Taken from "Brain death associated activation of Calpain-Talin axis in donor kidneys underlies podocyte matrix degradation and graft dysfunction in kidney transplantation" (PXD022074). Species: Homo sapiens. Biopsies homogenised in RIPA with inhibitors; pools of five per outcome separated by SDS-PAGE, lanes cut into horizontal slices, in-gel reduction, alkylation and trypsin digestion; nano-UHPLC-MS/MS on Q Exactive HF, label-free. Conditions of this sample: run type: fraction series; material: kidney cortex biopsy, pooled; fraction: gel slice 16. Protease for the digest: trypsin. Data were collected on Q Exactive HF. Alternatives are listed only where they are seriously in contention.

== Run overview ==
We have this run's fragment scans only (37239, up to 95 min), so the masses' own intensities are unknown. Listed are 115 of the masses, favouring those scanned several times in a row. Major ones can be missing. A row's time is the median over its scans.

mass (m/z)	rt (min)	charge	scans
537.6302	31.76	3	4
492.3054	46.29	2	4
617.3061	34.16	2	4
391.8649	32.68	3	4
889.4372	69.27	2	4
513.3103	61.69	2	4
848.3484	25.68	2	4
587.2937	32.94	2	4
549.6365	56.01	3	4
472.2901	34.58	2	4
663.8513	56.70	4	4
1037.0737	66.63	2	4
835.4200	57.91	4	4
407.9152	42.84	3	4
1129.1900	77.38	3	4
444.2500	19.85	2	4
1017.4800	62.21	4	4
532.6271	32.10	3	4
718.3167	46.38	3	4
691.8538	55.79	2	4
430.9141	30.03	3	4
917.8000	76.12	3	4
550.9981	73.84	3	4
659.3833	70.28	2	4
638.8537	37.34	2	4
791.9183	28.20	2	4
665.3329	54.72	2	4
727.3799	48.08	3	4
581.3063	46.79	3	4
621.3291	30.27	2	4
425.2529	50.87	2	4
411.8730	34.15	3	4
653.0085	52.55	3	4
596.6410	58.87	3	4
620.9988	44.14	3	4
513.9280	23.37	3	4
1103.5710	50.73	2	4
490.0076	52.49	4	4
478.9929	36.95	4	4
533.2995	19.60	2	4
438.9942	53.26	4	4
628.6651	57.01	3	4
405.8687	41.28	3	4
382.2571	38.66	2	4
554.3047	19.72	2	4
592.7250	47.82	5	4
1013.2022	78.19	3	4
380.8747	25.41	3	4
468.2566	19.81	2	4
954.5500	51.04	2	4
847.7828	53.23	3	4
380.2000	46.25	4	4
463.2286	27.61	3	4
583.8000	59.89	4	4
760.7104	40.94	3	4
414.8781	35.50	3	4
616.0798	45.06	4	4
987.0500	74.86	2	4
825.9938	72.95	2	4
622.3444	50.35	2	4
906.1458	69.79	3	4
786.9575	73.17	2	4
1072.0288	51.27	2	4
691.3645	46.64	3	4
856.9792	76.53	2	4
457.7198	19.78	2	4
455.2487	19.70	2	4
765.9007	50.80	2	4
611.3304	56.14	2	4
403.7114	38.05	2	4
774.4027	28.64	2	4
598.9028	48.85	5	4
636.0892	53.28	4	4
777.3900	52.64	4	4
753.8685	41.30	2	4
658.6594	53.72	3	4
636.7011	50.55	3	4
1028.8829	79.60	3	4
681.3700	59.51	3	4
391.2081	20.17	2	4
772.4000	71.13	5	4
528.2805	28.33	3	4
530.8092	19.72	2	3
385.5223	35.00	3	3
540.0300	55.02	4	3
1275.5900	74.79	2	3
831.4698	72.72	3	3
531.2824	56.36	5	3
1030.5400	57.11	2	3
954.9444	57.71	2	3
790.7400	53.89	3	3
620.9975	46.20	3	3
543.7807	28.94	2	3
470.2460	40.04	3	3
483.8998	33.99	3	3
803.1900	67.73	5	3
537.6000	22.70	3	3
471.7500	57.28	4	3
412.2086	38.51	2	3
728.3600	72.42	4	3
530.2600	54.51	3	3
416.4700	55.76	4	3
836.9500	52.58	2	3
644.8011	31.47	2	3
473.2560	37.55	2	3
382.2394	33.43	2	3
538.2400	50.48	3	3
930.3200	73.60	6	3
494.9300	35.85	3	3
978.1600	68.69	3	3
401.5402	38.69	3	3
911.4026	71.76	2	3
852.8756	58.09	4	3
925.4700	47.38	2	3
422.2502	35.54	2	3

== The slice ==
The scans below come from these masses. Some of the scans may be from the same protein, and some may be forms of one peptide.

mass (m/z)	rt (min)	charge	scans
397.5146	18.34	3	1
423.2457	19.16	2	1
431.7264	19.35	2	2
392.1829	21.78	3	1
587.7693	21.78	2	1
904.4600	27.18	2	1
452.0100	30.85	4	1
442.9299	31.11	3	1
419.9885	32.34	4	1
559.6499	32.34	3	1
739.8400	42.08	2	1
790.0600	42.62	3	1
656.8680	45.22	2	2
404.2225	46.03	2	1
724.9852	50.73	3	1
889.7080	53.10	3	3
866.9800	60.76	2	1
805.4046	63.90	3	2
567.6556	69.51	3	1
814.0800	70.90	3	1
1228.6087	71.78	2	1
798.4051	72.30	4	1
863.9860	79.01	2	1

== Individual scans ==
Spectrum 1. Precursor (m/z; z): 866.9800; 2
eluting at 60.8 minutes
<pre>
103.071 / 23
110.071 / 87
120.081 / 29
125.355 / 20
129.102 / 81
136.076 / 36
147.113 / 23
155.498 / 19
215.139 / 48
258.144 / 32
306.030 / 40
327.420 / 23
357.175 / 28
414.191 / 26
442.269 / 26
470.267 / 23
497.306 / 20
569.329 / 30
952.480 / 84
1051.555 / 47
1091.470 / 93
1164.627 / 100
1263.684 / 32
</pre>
Fragment assignments:
* 136.076 = imm. Y
* 258.144 = LGS internal
* 357.175 = b3
* 470.267 = b4
* 569.329 = b5
* 952.480 = y9
* 1051.555 = y10
* 1164.627 = y11
* 1263.684 = y12
Possible peptides:
- (+26.02)-SKDIVLVAYSALGSQR: unlikely
Protein: Aldo-keto reductase family 1 member C3 (AKR1C3, P42330) (or a close relative), if the peptide is right

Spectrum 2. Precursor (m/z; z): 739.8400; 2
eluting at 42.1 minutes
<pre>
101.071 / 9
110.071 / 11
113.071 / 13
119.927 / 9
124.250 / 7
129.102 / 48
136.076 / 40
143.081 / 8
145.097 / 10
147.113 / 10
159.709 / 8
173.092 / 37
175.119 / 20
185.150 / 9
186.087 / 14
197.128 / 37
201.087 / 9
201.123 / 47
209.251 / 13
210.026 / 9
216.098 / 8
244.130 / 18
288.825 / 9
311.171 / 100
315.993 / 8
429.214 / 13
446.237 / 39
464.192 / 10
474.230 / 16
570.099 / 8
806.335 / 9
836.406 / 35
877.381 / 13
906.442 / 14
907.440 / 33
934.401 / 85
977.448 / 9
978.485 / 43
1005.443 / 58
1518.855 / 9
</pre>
Fragment assignments:
* 101.071 = imm. Q
* 136.076 = imm. Y
* 175.119 = y1
* 197.128 = b2
* 311.171 = b3
* 446.237 = a4
* 464.192 = y3
* 474.230 = b4
* 806.335 = y6
* 877.381 = y7
* 934.401 = y8
* 1005.443 = y9
Possible peptides:
- (+26.02)-LGNYAGAVQDC(+57.02)ER: probable
Protein: Small glutamine-rich tetratricopeptide repeat-containing protein alpha (SGTA, O43765)

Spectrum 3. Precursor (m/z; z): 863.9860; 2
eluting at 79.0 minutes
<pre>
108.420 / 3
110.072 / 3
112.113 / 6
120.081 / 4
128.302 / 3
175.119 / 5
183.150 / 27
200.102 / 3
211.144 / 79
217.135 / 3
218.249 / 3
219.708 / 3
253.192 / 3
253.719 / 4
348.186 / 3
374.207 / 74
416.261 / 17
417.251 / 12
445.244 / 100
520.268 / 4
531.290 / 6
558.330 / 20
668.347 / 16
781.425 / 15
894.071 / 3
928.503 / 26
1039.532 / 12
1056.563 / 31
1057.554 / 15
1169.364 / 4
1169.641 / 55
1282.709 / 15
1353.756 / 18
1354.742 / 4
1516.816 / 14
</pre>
Fragment assignments:
* 110.072 = imm. H
* 112.113 = a1
* 120.081 = imm. F
* 175.119 = y1
* 183.150 = a2
* 211.144 = b2
* 374.207 = b3
* 416.261 = y3
* 417.251 = a4
* 445.244 = b4
* 520.268 = y8-NH3++
* 531.290 = y4
* 558.330 = b5
* 668.347 = y5
* 781.425 = y6
* 928.503 = y7
* 1039.532 = y8-NH3
* 1056.563 = y8
* 1169.641 = y9
* 1282.709 = y10
* 1353.756 = y11
* 1516.816 = y12
Possible peptides:
- (+26.02)-LAYAIIQFLHDQLR: probable
Protein: Small glutamine-rich tetratricopeptide repeat-containing protein alpha (SGTA, O43765)

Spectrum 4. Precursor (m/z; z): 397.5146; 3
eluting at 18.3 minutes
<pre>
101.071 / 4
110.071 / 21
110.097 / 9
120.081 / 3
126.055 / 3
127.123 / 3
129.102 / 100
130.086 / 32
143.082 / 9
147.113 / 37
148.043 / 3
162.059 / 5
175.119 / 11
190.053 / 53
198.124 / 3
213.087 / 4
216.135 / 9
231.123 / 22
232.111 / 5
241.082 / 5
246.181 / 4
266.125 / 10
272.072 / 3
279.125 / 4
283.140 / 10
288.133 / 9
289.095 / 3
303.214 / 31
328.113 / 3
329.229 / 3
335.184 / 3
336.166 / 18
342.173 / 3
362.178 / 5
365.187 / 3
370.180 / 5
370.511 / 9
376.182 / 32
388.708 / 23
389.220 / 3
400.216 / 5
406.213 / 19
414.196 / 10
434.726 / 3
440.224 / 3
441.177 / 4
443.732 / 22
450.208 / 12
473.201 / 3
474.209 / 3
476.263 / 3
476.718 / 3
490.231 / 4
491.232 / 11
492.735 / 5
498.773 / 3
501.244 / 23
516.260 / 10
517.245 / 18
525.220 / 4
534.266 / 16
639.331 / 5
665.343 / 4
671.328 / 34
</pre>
Fragment assignments:
* 101.071 = imm. Q
* 110.071 = imm. H
* 129.102 = y1-H2O
* 130.086 = y1-NH3
* 147.113 = y1
* 162.059 = a1
* 190.053 = b1
* 198.124 = SK-H2O internal
* 216.135 = SK internal
* 241.082 = b2-CH4SO
* 246.181 = y2
* 266.125 = HQ internal
* 289.095 = QC(+57.02) internal
* 328.113 = b3-CH4SO
* 336.166 = y5++
* 376.182 = prec-CH4SO+++
* 400.216 = y6++
* 406.213 = y3
* 434.726 = y7-H2O++
* 443.732 = y7++
* 492.735 = y8-NH3++
* 501.244 = y8++
* 516.260 = y4-H2O
* 517.245 = y4-NH3
* 525.220 = HQC(+57.02)V internal
* 534.266 = y4
* 671.328 = y5
Possible peptides:
- (+42.01)-M(+15.99)DSKHQC(+57.02)VK: confident
Protein: Aldo-keto reductase family 1 member C3 (AKR1C3, P42330)

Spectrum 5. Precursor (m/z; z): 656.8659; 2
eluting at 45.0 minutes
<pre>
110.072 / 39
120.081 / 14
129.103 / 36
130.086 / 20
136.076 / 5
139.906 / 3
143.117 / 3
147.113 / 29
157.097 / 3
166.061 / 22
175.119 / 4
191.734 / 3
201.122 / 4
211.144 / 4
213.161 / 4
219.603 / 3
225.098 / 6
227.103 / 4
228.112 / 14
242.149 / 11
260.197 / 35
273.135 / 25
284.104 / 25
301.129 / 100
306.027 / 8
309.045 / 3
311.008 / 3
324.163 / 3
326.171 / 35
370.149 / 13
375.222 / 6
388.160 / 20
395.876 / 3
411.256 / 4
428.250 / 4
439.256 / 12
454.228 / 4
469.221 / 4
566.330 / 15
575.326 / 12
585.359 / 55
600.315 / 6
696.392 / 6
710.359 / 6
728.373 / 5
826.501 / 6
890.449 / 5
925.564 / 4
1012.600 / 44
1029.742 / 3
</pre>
Fragment assignments:
* 110.072 = imm. H
* 129.103 = y1-H2O
* 130.086 = y1-NH3
* 136.076 = imm. Y
* 147.113 = y1
* 211.144 = PL internal
* 213.161 = VL internal
* 225.098 = HS internal
* 242.149 = LQ internal
* 260.197 = y2
* 273.135 = a2
* 301.129 = b2
* 324.163 = HSV internal
* 326.171 = PLD internal
* 370.149 = b3-H2O
* 375.222 = y3
* 388.160 = b3
* 428.250 = SVLQ internal
* 439.256 = PLDI internal
* 454.228 = QPLD internal
* 469.221 = b4-H2O
* 566.330 = y10-H2O++
* 575.326 = y10++
* 585.359 = y5
* 600.315 = b5
* 696.392 = y6-NH3
* 710.359 = b6-H2O
* 728.373 = b6
* 826.501 = y7
* 925.564 = y8
* 1012.600 = y9
Possible peptides:
- YHSVLQPLDIK: confident
Protein: D-amino-acid oxidase (DAO, P14920)

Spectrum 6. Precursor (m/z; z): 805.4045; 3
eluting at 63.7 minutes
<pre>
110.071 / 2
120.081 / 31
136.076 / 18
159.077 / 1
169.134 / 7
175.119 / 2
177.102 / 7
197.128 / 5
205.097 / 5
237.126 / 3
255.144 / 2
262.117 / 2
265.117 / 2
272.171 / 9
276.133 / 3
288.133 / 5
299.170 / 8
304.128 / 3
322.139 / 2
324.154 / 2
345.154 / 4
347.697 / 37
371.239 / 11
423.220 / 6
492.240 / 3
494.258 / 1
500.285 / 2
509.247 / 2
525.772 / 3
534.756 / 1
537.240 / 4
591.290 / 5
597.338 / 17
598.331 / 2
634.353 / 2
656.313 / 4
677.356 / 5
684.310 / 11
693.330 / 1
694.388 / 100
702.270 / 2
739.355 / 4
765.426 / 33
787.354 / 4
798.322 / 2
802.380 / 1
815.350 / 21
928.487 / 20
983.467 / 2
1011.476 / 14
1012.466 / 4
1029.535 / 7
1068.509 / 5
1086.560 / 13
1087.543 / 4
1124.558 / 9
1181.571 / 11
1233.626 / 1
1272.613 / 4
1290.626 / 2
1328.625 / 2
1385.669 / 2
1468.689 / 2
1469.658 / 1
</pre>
Fragment assignments:
* 110.071 = imm. H
* 120.081 = imm. F
* 136.076 = imm. Y
* 159.077 = GT internal
* 169.134 = PV-CO internal
* 175.119 = y1
* 177.102 = GF-CO internal
* 197.128 = PV internal
* 205.097 = GF internal
* 255.144 = y2-NH3
* 262.117 = GFG internal
* 265.117 = TY internal
* 272.171 = y2
* 299.170 = y5++
* 304.128 = GTY-H2O internal
* 322.139 = GTY internal
* 324.154 = PPE internal
* 347.697 = y6++
* 371.239 = y3
* 423.220 = PPEV internal
* 500.285 = y4
* 509.247 = a5
* 537.240 = b5
* 591.290 = b11++
* 597.338 = y5
* 656.313 = b12-NH3++
* 677.356 = y6-NH3
* 684.310 = b6
* 693.330 = b13++
* 694.388 = y6
* 765.426 = y7
* 787.354 = a7
* 798.322 = b7-NH3
* 815.350 = b7
* 928.487 = y8
* 1011.476 = b9
* 1029.535 = y9
* 1086.560 = y10
* 1124.558 = b10
* 1181.571 = b11
* 1233.626 = y11
* 1385.669 = b13
* 1468.689 = b14-H2O
Possible peptides:
- LNDGHFMPVLGFGTYAPPEVPR: confident
Protein: Aldo-keto reductase family 1 member C3 (AKR1C3, P42330) (or a close relative)

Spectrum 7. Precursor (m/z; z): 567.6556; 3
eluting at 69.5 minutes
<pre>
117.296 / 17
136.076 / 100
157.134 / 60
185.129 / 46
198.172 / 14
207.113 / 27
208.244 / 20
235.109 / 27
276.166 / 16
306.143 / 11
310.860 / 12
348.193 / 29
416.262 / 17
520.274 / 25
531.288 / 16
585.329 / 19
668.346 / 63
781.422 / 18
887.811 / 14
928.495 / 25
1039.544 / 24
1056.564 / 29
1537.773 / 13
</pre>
Compared with scan 3, this peptide measures about 26.01 Da lighter. Recurring here: that scan's y3, y4, y5, y6, y7 and y8. Moved by the same mass: scan 3's b2 to 185.129, b3 to 348.193.
Fragment assignments:
* 136.076 = imm. Y
* 157.134 = a2
* 185.129 = b2
* 207.113 = AY-CO internal
* 235.109 = AY internal
* 306.143 = AYA internal
* 348.193 = b3
* 416.262 = y3
* 520.274 = y8-NH3++
* 531.288 = y4
* 585.329 = y9++
* 668.346 = y5
* 781.422 = y6
* 928.495 = y7
* 1039.544 = y8-NH3
* 1056.564 = y8
Possible peptides:
- LAYAIIQFLHDQLR: confident
Protein: Small glutamine-rich tetratricopeptide repeat-containing protein alpha (SGTA, O43765)

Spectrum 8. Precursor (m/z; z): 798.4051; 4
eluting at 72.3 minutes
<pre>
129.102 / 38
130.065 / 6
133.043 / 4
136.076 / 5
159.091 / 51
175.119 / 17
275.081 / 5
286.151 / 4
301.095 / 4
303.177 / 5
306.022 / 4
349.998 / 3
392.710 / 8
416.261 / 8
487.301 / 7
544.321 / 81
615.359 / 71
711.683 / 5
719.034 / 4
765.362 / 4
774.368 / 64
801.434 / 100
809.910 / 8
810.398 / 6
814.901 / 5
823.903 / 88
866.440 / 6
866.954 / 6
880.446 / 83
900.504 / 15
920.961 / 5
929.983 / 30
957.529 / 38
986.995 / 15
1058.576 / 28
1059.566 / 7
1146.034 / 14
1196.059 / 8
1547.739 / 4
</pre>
Fragment assignments:
* 133.043 = imm. C(cam)
* 159.091 = imm. W
* 175.119 = y1
* 275.081 = NC(+57.02) internal
* 286.151 = y2-NH3
* 303.177 = y2
* 392.710 = y7-NH3++
* 416.261 = y3
* 487.301 = y4
* 544.321 = y5
* 615.359 = y6
* 711.683 = b19+++
* 765.362 = b14-H2O++
* 774.368 = b14++
* 801.434 = y7
* 814.901 = b15-H2O++
* 823.903 = b15++
* 880.446 = b16++
* 900.504 = y8
* 920.961 = b17-H2O++
* 929.983 = b17++
* 957.529 = y9
* 986.995 = b18++
* 1058.576 = y10
* 1146.034 = b21++
* 1547.739 = b14
Possible peptides:
- KVESFEEVAREGADVIVNC(+57.02)TGVWAGALQR: confident
Protein: D-amino-acid oxidase (DAO, P14920)

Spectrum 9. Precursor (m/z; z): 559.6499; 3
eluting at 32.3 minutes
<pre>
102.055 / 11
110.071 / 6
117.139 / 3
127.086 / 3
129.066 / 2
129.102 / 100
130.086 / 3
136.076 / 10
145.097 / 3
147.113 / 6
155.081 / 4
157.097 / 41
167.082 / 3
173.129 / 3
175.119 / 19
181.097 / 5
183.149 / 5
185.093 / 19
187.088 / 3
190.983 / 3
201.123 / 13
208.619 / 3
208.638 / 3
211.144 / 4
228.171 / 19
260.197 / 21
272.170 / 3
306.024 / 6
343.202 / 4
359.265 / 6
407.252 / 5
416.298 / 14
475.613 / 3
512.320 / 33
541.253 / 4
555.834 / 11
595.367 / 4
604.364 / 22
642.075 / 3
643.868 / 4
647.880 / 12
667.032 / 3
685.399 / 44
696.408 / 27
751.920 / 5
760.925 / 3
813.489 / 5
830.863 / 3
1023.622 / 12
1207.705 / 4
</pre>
Fragment assignments:
* 102.055 = imm. E
* 127.086 = PG-CO internal
* 129.102 = a2
* 155.081 = PG internal
* 157.097 = b2
* 167.082 = PS-H2O internal
* 175.119 = y1
* 183.149 = PI-CO internal
* 185.093 = PS internal
* 211.144 = PI internal
* 343.202 = y6++
* 407.252 = y7++
* 416.298 = y3
* 512.320 = y9++
* 555.834 = y10++
* 595.367 = y11-H2O++
* 604.364 = y11++
* 647.880 = y12++
* 685.399 = y6
* 696.408 = y13++
* 751.920 = b15++
* 760.925 = y14++
* 813.489 = y7
* 1023.622 = y9
* 1207.705 = y11
Possible peptides:
- GVEPSPSPIKPGDIKR: confident
Protein: Ubiquitin recognition factor in ER-associated degradation protein 1 (UFD1, Q92890)

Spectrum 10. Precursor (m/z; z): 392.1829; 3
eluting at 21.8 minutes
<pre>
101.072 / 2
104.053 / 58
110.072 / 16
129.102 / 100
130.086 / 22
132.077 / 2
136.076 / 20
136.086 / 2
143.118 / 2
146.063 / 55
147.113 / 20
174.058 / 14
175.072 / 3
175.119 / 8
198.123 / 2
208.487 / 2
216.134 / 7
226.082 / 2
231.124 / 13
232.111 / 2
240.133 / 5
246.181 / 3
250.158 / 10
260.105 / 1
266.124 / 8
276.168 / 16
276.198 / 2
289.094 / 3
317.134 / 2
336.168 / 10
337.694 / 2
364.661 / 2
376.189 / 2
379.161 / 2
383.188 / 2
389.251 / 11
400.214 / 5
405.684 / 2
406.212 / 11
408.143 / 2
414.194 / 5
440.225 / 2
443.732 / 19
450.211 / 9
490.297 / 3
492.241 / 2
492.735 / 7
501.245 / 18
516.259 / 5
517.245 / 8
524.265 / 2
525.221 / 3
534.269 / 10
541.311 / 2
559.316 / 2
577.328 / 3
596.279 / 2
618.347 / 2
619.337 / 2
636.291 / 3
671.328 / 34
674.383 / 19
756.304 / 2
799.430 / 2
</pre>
Relative to scan 4, the neutral mass is about 16.00 Da lighter. Shared peaks include that scan's y2, y3, y4, y5, y5++, y6++, y7++ and y8++. Shifted by that mass: that scan's b1 to 174.058.
Fragment assignments:
* 101.072 = imm. Q
* 104.053 = imm. M
* 110.072 = imm. H
* 129.102 = y1-H2O
* 130.086 = y1-NH3
* 146.063 = a1
* 147.113 = y1
* 174.058 = b1
* 198.123 = SK-H2O internal
* 216.134 = SK internal
* 232.111 = C(+57.02)V-CO internal
* 246.181 = y2
* 260.105 = C(+57.02)V internal
* 266.124 = HQ internal
* 289.094 = QC(+57.02) internal
* 336.168 = y5++
* 400.214 = y6++
* 406.212 = y3
* 443.732 = y7++
* 492.241 = y8-H2O++
* 492.735 = y8-NH3++
* 501.245 = y8++
* 516.259 = y4-H2O
* 517.245 = y4-NH3
* 525.221 = HQC(+57.02)V internal
* 534.269 = y4
* 671.328 = y5
* 799.430 = y6
Possible peptides:
- (+42.01)-MDSKHQC(+57.02)VK: confident
Protein: Aldo-keto reductase family 1 member C3 (AKR1C3, P42330)

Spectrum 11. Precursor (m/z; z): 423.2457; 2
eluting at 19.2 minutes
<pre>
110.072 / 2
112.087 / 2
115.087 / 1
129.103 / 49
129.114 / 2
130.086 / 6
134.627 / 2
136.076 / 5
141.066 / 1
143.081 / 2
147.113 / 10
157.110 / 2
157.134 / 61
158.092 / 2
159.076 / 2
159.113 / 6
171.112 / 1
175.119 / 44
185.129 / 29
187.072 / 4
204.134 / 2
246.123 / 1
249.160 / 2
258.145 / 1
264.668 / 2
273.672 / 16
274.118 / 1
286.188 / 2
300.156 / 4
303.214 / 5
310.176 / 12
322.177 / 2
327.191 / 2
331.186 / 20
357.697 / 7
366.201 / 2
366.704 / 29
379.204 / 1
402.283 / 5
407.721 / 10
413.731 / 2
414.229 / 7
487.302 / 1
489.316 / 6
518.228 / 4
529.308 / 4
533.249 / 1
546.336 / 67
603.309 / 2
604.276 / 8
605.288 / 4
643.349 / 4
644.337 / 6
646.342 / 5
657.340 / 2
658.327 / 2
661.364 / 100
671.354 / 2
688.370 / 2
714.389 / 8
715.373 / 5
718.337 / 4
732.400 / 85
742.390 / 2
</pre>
Fragment assignments:
* 112.087 = imm. R-NH3
* 129.114 = imm. R
* 157.110 = y1-H2O
* 157.134 = a2
* 158.092 = y1-NH3
* 159.076 = AD-CO internal
* 175.119 = y1
* 185.129 = b2
* 187.072 = AD internal
* 264.668 = y5-H2O++
* 273.672 = y5++
* 286.188 = y2-NH3
* 300.156 = b3
* 303.214 = y2
* 322.177 = y6-H2O++
* 331.186 = y6++
* 357.697 = y7-H2O++
* 366.704 = y7++
* 402.283 = y3
* 489.316 = y4
* 529.308 = y5-NH3
* 546.336 = y5
* 643.349 = y6-H2O
* 644.337 = y6-NH3
* 661.364 = y6
* 714.389 = y7-H2O
* 715.373 = y7-NH3
* 732.400 = y7
Possible peptides:
- IADGSVKR: confident
Protein: Aldo-keto reductase family 1 member C3 (AKR1C3, P42330) (or a close relative)

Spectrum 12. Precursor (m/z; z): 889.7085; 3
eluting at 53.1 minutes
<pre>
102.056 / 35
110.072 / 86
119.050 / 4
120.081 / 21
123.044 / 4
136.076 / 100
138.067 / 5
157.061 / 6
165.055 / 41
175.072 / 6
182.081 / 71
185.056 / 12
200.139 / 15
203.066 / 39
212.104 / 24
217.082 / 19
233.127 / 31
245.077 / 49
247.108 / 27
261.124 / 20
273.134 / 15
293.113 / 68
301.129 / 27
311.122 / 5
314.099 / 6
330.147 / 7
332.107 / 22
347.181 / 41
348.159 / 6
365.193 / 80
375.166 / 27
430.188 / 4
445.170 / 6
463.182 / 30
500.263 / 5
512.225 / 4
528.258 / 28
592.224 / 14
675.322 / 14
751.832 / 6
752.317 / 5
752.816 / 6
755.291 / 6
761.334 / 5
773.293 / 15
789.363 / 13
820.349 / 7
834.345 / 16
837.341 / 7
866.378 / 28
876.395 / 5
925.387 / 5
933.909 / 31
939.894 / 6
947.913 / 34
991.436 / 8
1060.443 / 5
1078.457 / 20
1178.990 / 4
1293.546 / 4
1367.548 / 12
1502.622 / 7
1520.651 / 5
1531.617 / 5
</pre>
Fragment assignments:
* 102.056 = imm. E
* 110.072 = imm. H
* 120.081 = imm. F
* 136.076 = imm. Y
* 175.072 = SD-CO internal
* 182.081 = y1
* 185.056 = SD-H2O internal
* 200.139 = a2
* 203.066 = SD internal
* 212.104 = PN internal
* 217.082 = DE-CO internal
* 233.127 = YP-CO internal
* 245.077 = DE internal
* 261.124 = YP internal
* 273.134 = HY-CO internal
* 293.113 = y2-H2O
* 301.129 = HY internal
* 311.122 = y2
* 314.099 = SDE-H2O internal
* 332.107 = SDE internal
* 347.181 = b3-H2O
* 365.193 = b3
* 375.166 = PNY internal
* 430.188 = b7-NH3++
* 463.182 = PYSD internal
* 500.263 = a4
* 512.225 = HPNY internal
* 528.258 = b4
* 592.224 = PYSDE internal
* 675.322 = b5
* 751.832 = b13-H2O++
* 752.317 = b13-NH3++
* 752.816 = b13-NH3++ 13C
* 755.291 = y6-H2O
* 773.293 = y6
* 789.363 = b6
* 866.378 = b15++
* 876.395 = b7
* 939.894 = y16++
* 947.913 = b16++
* 991.436 = b8
* 1060.443 = b9-H2O
* 1078.457 = b9
* 1178.990 = b20++
* 1502.622 = b13-H2O
* 1520.651 = b13
Possible peptides:
- NLHYFNSDSFASHPNYPYSDEY: confident
Protein: Aldo-keto reductase family 1 member C3 (AKR1C3, P42330)

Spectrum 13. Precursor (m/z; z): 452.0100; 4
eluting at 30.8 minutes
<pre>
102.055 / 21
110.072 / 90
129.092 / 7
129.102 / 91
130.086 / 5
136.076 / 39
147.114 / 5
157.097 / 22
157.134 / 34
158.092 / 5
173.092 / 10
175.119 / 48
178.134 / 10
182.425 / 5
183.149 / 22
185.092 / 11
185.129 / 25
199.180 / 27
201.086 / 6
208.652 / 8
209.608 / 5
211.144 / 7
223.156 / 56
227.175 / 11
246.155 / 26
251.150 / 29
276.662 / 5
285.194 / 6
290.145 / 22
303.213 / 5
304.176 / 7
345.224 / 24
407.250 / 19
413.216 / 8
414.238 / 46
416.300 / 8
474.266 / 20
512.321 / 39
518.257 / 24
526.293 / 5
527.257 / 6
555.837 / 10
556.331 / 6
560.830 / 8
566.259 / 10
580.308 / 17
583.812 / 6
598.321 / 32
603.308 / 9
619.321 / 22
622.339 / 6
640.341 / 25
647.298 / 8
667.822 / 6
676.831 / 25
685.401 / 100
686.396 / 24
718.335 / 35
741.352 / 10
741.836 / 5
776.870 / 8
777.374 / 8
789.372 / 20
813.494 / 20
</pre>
Relative to scan 9, the neutral mass is about 128.08 Da heavier. Shared peaks include scan 9's y1, y3, y6, y7, y7++, y9++ and y10++.
Fragment assignments:
* 102.055 = imm. E
* 158.092 = y1-NH3
* 175.119 = y1
* 208.652 = y3++
* 285.194 = b3
* 303.213 = y2
* 407.250 = y7++
* 414.238 = b4
* 416.300 = y3
* 512.321 = y9++
* 555.837 = y10++
* 560.830 = b11++
* 580.308 = b6-H2O
* 598.321 = b6
* 685.401 = y6
* 813.494 = y7
Possible peptides:
- KGVEPSPSPIKPGDIKR: probable
Protein: Ubiquitin recognition factor in ER-associated degradation protein 1 (UFD1, Q92890)

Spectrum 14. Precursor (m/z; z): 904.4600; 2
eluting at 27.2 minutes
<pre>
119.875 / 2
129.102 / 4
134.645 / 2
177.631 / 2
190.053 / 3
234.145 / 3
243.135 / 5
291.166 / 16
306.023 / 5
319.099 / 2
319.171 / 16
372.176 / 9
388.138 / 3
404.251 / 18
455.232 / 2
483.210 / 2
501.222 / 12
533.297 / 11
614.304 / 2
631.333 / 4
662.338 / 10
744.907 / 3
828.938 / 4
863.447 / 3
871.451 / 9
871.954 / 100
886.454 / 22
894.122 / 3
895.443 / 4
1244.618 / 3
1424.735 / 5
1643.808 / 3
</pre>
Fragment assignments:
* 129.102 = y1-H2O
* 243.135 = b2
* 372.176 = b3
* 483.210 = b4-H2O
* 501.222 = b4
* 614.304 = b5
* 895.443 = prec-NH3++
* 1643.808 = b14-NH3
Possible peptides:
- ELEELKAKEIDSM(+15.99)QK selected as M+1: likely
Protein: Protein moonraker (KIAA0753, Q2KHM9), if the peptide is right

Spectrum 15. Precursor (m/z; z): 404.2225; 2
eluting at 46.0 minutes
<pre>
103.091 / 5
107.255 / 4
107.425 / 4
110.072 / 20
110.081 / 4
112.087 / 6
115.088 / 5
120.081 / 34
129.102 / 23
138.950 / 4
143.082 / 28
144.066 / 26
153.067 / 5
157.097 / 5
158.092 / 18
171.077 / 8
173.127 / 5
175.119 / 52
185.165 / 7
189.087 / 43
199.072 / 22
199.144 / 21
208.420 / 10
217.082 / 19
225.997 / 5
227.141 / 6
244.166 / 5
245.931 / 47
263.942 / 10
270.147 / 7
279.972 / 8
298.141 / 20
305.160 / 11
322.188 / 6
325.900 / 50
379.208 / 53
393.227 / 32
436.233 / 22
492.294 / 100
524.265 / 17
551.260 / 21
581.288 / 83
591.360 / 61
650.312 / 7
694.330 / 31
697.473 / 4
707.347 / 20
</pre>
Fragment assignments:
* 112.087 = imm. R-NH3
* 120.081 = imm. F
* 158.092 = y1-NH3
* 175.119 = y1
* 189.087 = a2
* 199.072 = b2-H2O
* 217.082 = b2
* 298.141 = b3-H2O
* 305.160 = y2-NH3
* 322.188 = y2
* 379.208 = y3
* 492.294 = y4
* 591.360 = y5
Possible peptides:
- DTVLGFR: confident
Protein: D-amino-acid oxidase (DAO, P14920)

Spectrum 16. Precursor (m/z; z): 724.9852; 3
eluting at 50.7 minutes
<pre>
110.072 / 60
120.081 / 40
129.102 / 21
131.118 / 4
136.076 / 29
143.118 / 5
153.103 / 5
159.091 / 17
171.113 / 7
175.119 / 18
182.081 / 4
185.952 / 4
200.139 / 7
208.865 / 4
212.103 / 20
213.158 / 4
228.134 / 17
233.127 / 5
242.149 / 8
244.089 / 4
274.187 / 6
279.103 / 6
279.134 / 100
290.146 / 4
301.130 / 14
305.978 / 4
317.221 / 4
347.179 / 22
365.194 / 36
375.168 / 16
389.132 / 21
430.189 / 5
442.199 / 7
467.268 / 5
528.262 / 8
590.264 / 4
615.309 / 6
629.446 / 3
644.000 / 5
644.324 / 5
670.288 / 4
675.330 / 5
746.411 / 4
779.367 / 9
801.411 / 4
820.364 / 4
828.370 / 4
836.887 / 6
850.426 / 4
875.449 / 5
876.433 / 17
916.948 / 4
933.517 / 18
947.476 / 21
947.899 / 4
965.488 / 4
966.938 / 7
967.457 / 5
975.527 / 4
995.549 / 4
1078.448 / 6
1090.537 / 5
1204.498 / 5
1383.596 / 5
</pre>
Against scan 12, this peptide measures about 494.17 Da lighter. The peaks in common include scan 12's b3, b4, b5, b9, b16++ and y1.
Fragment assignments:
* 110.072 = imm. H
* 120.081 = imm. F
* 136.076 = imm. Y
* 182.081 = y1
* 200.139 = a2
* 212.103 = PN internal
* 228.134 = b2
* 279.134 = y2
* 301.130 = HY internal
* 347.179 = b3-H2O
* 365.194 = b3
* 375.168 = PNY internal
* 430.189 = b7-NH3++
* 442.199 = y3
* 528.262 = b4
* 675.330 = b5
* 947.899 = b16++
* 1078.448 = b9
* 1383.596 = b12
Possible peptides:
- NLHYFNSDSFASHPNYPY: confident
Protein: Aldo-keto reductase family 1 member C3 (AKR1C3, P42330)

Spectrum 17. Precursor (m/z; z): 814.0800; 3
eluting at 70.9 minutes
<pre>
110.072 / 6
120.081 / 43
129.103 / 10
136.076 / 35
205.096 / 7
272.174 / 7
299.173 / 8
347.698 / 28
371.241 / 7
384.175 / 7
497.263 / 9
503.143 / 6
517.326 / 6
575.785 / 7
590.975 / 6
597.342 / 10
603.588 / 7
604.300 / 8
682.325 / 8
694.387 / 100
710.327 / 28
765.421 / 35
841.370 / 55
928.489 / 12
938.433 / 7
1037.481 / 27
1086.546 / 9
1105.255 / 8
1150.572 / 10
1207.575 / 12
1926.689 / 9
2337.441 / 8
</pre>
Compared with scan 6, this peptide measures about 26.03 Da heavier. Shared peaks include that scan's y3, y5, y5++, y6, y6++, y7, y8 and y10. Moved by the same mass: that scan's b6 to 710.327, b7 to 841.370, b9 to 1037.481, b10 to 1150.572, b11 to 1207.575.
Fragment assignments:
* 110.072 = imm. H
* 120.081 = imm. F
* 136.076 = imm. Y
* 205.096 = GF internal
* 272.174 = y2
* 299.173 = y5++
* 347.698 = y6++
* 371.241 = y3
* 575.785 = b10++
* 597.342 = y5
* 604.300 = b11++
* 694.387 = y6
* 710.327 = b6
* 765.421 = y7
* 841.370 = b7
* 928.489 = y8
* 938.433 = b8
* 1037.481 = b9
* 1086.546 = y10
* 1150.572 = b10
* 1207.575 = b11
Possible peptides:
- (+26.02)-LNDGHFMPVLGFGTYAPPEVPR: likely
Protein: Aldo-keto reductase family 1 member C3 (AKR1C3, P42330) (or a close relative), if the peptide is right

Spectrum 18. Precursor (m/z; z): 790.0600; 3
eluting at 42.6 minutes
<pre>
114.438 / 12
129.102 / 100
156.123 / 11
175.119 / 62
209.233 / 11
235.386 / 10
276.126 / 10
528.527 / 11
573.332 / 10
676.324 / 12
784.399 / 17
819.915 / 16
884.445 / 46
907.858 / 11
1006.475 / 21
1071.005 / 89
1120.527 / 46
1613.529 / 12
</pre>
Fragment assignments:
* 175.119 = y1
* 784.399 = y15++
* 819.915 = y16++
* 884.445 = y17++
* 1006.475 = y19++
* 1071.005 = y20++
* 1120.527 = y21++
Possible peptides:
- KVEEDEAGGRFVAFSGEGQSLR: probable
Protein: Ubiquitin recognition factor in ER-associated degradation protein 1 (UFD1, Q92890)

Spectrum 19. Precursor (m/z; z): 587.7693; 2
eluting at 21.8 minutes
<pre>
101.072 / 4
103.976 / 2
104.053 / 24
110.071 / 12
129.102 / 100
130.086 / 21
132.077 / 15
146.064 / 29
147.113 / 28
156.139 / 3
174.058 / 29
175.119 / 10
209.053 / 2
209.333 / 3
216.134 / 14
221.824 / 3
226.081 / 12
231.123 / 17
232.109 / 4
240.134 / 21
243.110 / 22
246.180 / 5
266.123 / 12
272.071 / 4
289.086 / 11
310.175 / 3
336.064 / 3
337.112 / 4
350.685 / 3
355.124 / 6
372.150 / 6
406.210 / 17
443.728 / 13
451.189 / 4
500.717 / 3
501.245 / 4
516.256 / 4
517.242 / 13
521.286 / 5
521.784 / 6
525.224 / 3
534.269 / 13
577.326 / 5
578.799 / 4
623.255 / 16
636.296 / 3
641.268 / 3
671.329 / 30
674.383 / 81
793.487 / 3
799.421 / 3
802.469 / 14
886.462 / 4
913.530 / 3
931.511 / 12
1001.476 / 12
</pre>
Same neutral mass as scan 10, in a different charge state and at about the same time. The peaks in common include scan 10's y1, y2, y3, y4, y5, y6, y7++ and y8++.
Fragment assignments:
* 101.072 = imm. Q
* 104.053 = imm. M
* 110.071 = imm. H
* 129.102 = y1-H2O
* 130.086 = y1-NH3
* 146.064 = a1
* 147.113 = y1
* 174.058 = b1
* 216.134 = SK internal
* 246.180 = y2
* 266.123 = HQ internal
* 289.086 = b2
* 406.210 = y3
* 443.728 = y7++
* 501.245 = y8++
* 516.256 = y4-H2O
* 517.242 = y4-NH3
* 525.224 = HQC(+57.02)V internal
* 534.269 = y4
* 623.255 = b5-H2O
* 641.268 = b5
* 671.329 = y5
* 799.421 = y6
* 886.462 = y7
* 1001.476 = y8
Possible peptides:
- (+42.01)-MDSKHQC(+57.02)VK: confident
Protein: Aldo-keto reductase family 1 member C3 (AKR1C3, P42330)

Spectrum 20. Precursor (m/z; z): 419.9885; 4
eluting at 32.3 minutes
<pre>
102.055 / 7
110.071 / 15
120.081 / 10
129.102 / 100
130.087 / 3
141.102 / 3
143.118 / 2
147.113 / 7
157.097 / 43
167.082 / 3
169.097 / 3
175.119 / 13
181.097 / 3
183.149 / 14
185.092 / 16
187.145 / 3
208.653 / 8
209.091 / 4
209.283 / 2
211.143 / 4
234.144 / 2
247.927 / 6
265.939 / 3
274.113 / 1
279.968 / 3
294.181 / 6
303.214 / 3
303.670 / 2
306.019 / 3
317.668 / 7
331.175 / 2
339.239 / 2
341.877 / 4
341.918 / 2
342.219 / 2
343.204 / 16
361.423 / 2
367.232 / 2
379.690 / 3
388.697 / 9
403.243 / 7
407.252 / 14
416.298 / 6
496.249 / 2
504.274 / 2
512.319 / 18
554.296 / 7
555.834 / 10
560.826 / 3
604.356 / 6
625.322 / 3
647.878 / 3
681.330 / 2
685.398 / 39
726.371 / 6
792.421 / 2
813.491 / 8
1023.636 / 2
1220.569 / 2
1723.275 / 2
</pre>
The same neutral mass as scan 9, in a different charge state and at about the same time. The peaks in common include that scan's y6++, y7, y7++, y9, y9++, y10++, y11++ and y12++.
Fragment assignments:
* 102.055 = imm. E
* 129.102 = a2
* 157.097 = b2
* 167.082 = PS-H2O internal
* 175.119 = y1
* 183.149 = PI-CO internal
* 185.092 = PS internal
* 208.653 = y3++
* 211.143 = PI internal
* 303.214 = y2
* 339.239 = PIK internal
* 343.204 = y6++
* 403.243 = y11+++
* 407.252 = y7++
* 416.298 = y3
* 512.319 = y9++
* 555.834 = y10++
* 604.356 = y11++
* 647.878 = y12++
* 685.398 = y6
* 813.491 = y7
* 1023.636 = y9
Possible peptides:
- GVEPSPSPIKPGDIKR: confident
Protein: Ubiquitin recognition factor in ER-associated degradation protein 1 (UFD1, Q92890)

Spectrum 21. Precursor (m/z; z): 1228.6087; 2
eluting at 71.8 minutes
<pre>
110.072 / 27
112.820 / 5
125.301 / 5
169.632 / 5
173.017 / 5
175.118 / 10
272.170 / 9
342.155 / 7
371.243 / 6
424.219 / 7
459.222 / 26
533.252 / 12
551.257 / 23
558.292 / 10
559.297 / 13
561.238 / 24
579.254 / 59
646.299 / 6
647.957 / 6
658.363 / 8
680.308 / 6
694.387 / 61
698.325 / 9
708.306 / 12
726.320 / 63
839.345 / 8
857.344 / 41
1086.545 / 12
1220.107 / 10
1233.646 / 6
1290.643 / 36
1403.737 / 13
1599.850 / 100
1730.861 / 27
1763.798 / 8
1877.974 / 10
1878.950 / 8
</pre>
Relative to scan 6, this peptide measures about 42.01 Da heavier. The peaks in common include scan 6's y1, y2, y3, y6, y10 and y11. Shifted by that mass: scan 6's b5 to 579.254, b6 to 726.320, b7 to 857.344.
Fragment assignments:
* 110.072 = imm. H
* 175.118 = y1
* 272.170 = y2
* 342.155 = GHF internal
* 371.243 = y3
* 551.257 = a5
* 561.238 = b5-H2O
* 579.254 = b5
* 694.387 = y6
* 698.325 = a6
* 708.306 = b6-H2O
* 726.320 = b6
* 839.345 = b7-H2O
* 857.344 = b7
* 1086.545 = y10
* 1220.107 = prec-NH3++
* 1233.646 = y11
* 1290.643 = y12
* 1403.737 = y13
* 1599.850 = y15
* 1730.861 = y16
* 1877.974 = y17
Possible peptides:
- (+42.01)-LNDGHFMPVLGFGTYAPPEVPR: probable
Protein: Aldo-keto reductase family 1 member C3 (AKR1C3, P42330) (or a close relative)

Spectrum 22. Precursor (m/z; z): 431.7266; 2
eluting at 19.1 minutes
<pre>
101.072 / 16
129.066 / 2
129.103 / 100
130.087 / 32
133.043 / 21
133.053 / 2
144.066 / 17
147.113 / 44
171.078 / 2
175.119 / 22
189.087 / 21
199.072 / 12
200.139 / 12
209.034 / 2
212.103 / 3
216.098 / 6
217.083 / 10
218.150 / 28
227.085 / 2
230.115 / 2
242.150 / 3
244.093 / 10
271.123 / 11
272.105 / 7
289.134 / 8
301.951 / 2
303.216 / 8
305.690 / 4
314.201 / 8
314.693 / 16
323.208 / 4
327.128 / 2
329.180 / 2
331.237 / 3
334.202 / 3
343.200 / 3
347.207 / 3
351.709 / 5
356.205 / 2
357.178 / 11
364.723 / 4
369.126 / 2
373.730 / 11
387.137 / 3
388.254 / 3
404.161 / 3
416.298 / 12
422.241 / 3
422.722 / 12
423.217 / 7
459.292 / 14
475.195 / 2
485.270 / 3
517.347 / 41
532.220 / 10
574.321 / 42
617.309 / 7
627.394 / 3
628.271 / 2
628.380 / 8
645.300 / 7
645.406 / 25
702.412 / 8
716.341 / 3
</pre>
Fragment assignments:
* 129.103 = y1-H2O
* 130.087 = y1-NH3
* 133.043 = a1
* 147.113 = y1
* 200.139 = y2-H2O
* 218.150 = y2
* 242.150 = AGL internal
* 244.093 = DAG internal
* 271.123 = b2-H2O
* 272.105 = b2-NH3
* 289.134 = b2
* 331.237 = y3
* 343.200 = y7-NH3++
* 351.709 = y7++
* 357.178 = DAGL internal
* 387.137 = b3-NH3
* 388.254 = y4
* 404.161 = b3
* 422.722 = prec-H2O++
* 423.217 = prec-NH3++
* 459.292 = y5
* 475.195 = b4
* 532.220 = b5
* 574.321 = y6
* 617.309 = a6
* 628.271 = b6-NH3
* 645.300 = b6
* 702.412 = y7
* 716.341 = b7
Possible peptides:
- C(+57.02)KDAGLAK: confident
Protein: Aldo-keto reductase family 1 member C3 (AKR1C3, P42330) (or a close relative)

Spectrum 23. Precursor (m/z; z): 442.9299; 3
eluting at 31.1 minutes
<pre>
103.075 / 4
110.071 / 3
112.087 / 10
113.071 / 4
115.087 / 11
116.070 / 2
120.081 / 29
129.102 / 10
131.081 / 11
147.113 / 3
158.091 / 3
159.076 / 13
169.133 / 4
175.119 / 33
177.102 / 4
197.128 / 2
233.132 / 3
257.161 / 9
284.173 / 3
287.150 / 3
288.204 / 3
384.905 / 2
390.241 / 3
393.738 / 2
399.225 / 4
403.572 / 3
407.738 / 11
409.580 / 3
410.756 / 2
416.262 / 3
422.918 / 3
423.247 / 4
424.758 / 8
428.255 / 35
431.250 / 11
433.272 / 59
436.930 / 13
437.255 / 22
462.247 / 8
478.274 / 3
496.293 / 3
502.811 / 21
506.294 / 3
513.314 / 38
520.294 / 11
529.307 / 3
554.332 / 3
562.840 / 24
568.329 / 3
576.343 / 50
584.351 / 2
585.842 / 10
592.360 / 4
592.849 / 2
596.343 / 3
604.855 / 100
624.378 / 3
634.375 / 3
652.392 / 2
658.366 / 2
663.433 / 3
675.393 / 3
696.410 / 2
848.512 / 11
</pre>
Fragment assignments:
* 112.087 = imm. R-NH3
* 120.081 = imm. F
* 131.081 = a2
* 158.091 = y1-NH3
* 159.076 = b2
* 169.133 = PV-CO internal
* 175.119 = y1
* 197.128 = PV internal
* 257.161 = y4++
* 288.204 = y2
* 390.241 = y9+++
* 399.225 = b7-NH3++
* 407.738 = b7++
* 416.262 = y3
* 424.758 = y7-NH3++
* 433.272 = y7++
* 436.930 = prec-H2O+++
* 437.255 = prec-NH3+++
* 462.247 = b4
* 496.293 = y4-NH3
* 502.811 = y8-NH3++
* 513.314 = y4
* 520.294 = b9++
* 576.343 = y9-NH3++
* 604.855 = y10-NH3++
* 652.392 = y5-NH3
* 658.366 = b6
* 848.512 = y7-NH3
Possible peptides:
- TGFRPVRPQIR: confident
Protein: D-amino-acid oxidase (DAO, P14920)

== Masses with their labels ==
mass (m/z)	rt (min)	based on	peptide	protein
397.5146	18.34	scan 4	(+42.01)-M(+15.99)DSKHQC(+57.02)VK	AKR1C3
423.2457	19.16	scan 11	IADGSVKR	AKR1C3 (or a close relative)
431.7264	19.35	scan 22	C(+57.02)KDAGLAK	AKR1C3 (or a close relative)
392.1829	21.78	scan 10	(+42.01)-MDSKHQC(+57.02)VK	AKR1C3
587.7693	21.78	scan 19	(+42.01)-MDSKHQC(+57.02)VK	AKR1C3
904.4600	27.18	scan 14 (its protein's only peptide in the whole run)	ELEELKAKEIDSM(+15.99)QK selected as M+1 (uncertain)	KIAA0753, if the peptide is right (rests on one peptide)
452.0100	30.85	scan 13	KGVEPSPSPIKPGDIKR	UFD1
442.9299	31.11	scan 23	TGFRPVRPQIR	DAO
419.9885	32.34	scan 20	GVEPSPSPIKPGDIKR	UFD1
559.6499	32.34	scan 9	GVEPSPSPIKPGDIKR	UFD1
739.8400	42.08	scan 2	(+26.02)-LGNYAGAVQDC(+57.02)ER	SGTA
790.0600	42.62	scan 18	KVEEDEAGGRFVAFSGEGQSLR	UFD1
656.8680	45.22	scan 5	YHSVLQPLDIK	DAO
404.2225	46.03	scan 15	DTVLGFR	DAO
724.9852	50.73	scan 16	NLHYFNSDSFASHPNYPY	AKR1C3
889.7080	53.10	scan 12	NLHYFNSDSFASHPNYPYSDEY	AKR1C3
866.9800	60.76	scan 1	(+26.02)-SKDIVLVAYSALGSQR (only a guess)	AKR1C3 (or a close relative), if the peptide is right
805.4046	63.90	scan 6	LNDGHFMPVLGFGTYAPPEVPR	AKR1C3 (or a close relative)
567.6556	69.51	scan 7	LAYAIIQFLHDQLR	SGTA
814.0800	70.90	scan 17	(+26.02)-LNDGHFMPVLGFGTYAPPEVPR (uncertain)	AKR1C3 (or a close relative), if the peptide is right
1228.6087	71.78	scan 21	(+42.01)-LNDGHFMPVLGFGTYAPPEVPR	AKR1C3 (or a close relative)
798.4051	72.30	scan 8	KVESFEEVAREGADVIVNC(+57.02)TGVWAGALQR	DAO
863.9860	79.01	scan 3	(+26.02)-LAYAIIQFLHDQLR	SGTA

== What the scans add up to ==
- Scans 2, 3 and 7: 2 peptides of Small glutamine-rich tetratricopeptide repeat-containing protein alpha (SGTA, O43765). These scans cover residues 7-20 and 138-150 of its 313 residues.
- Scans 4, 6, 10, 11, 12, 16, 19, 21 and 22: 6 peptides of Aldo-keto reductase family 1 member C3 (AKR1C3, P42330). These scans cover residues 1-31, 69-76, 154-161 and 302-323 of its 323 residues. 3 of the peptides could also come from a close relative. Scans 1 and 17 may belong here too.
- Scans 5, 8, 15 and 23: 4 peptides of D-amino-acid oxidase (DAO, P14920). These scans cover residues 23-33, 109-115, 163-191 and 280-290 of its 347 residues.
- Scans 9, 13, 18 and 20: 3 peptides of Ubiquitin recognition factor in ER-associated degradation protein 1 (UFD1, Q92890). These scans cover residues 240-256 and 280-301 of its 307 residues.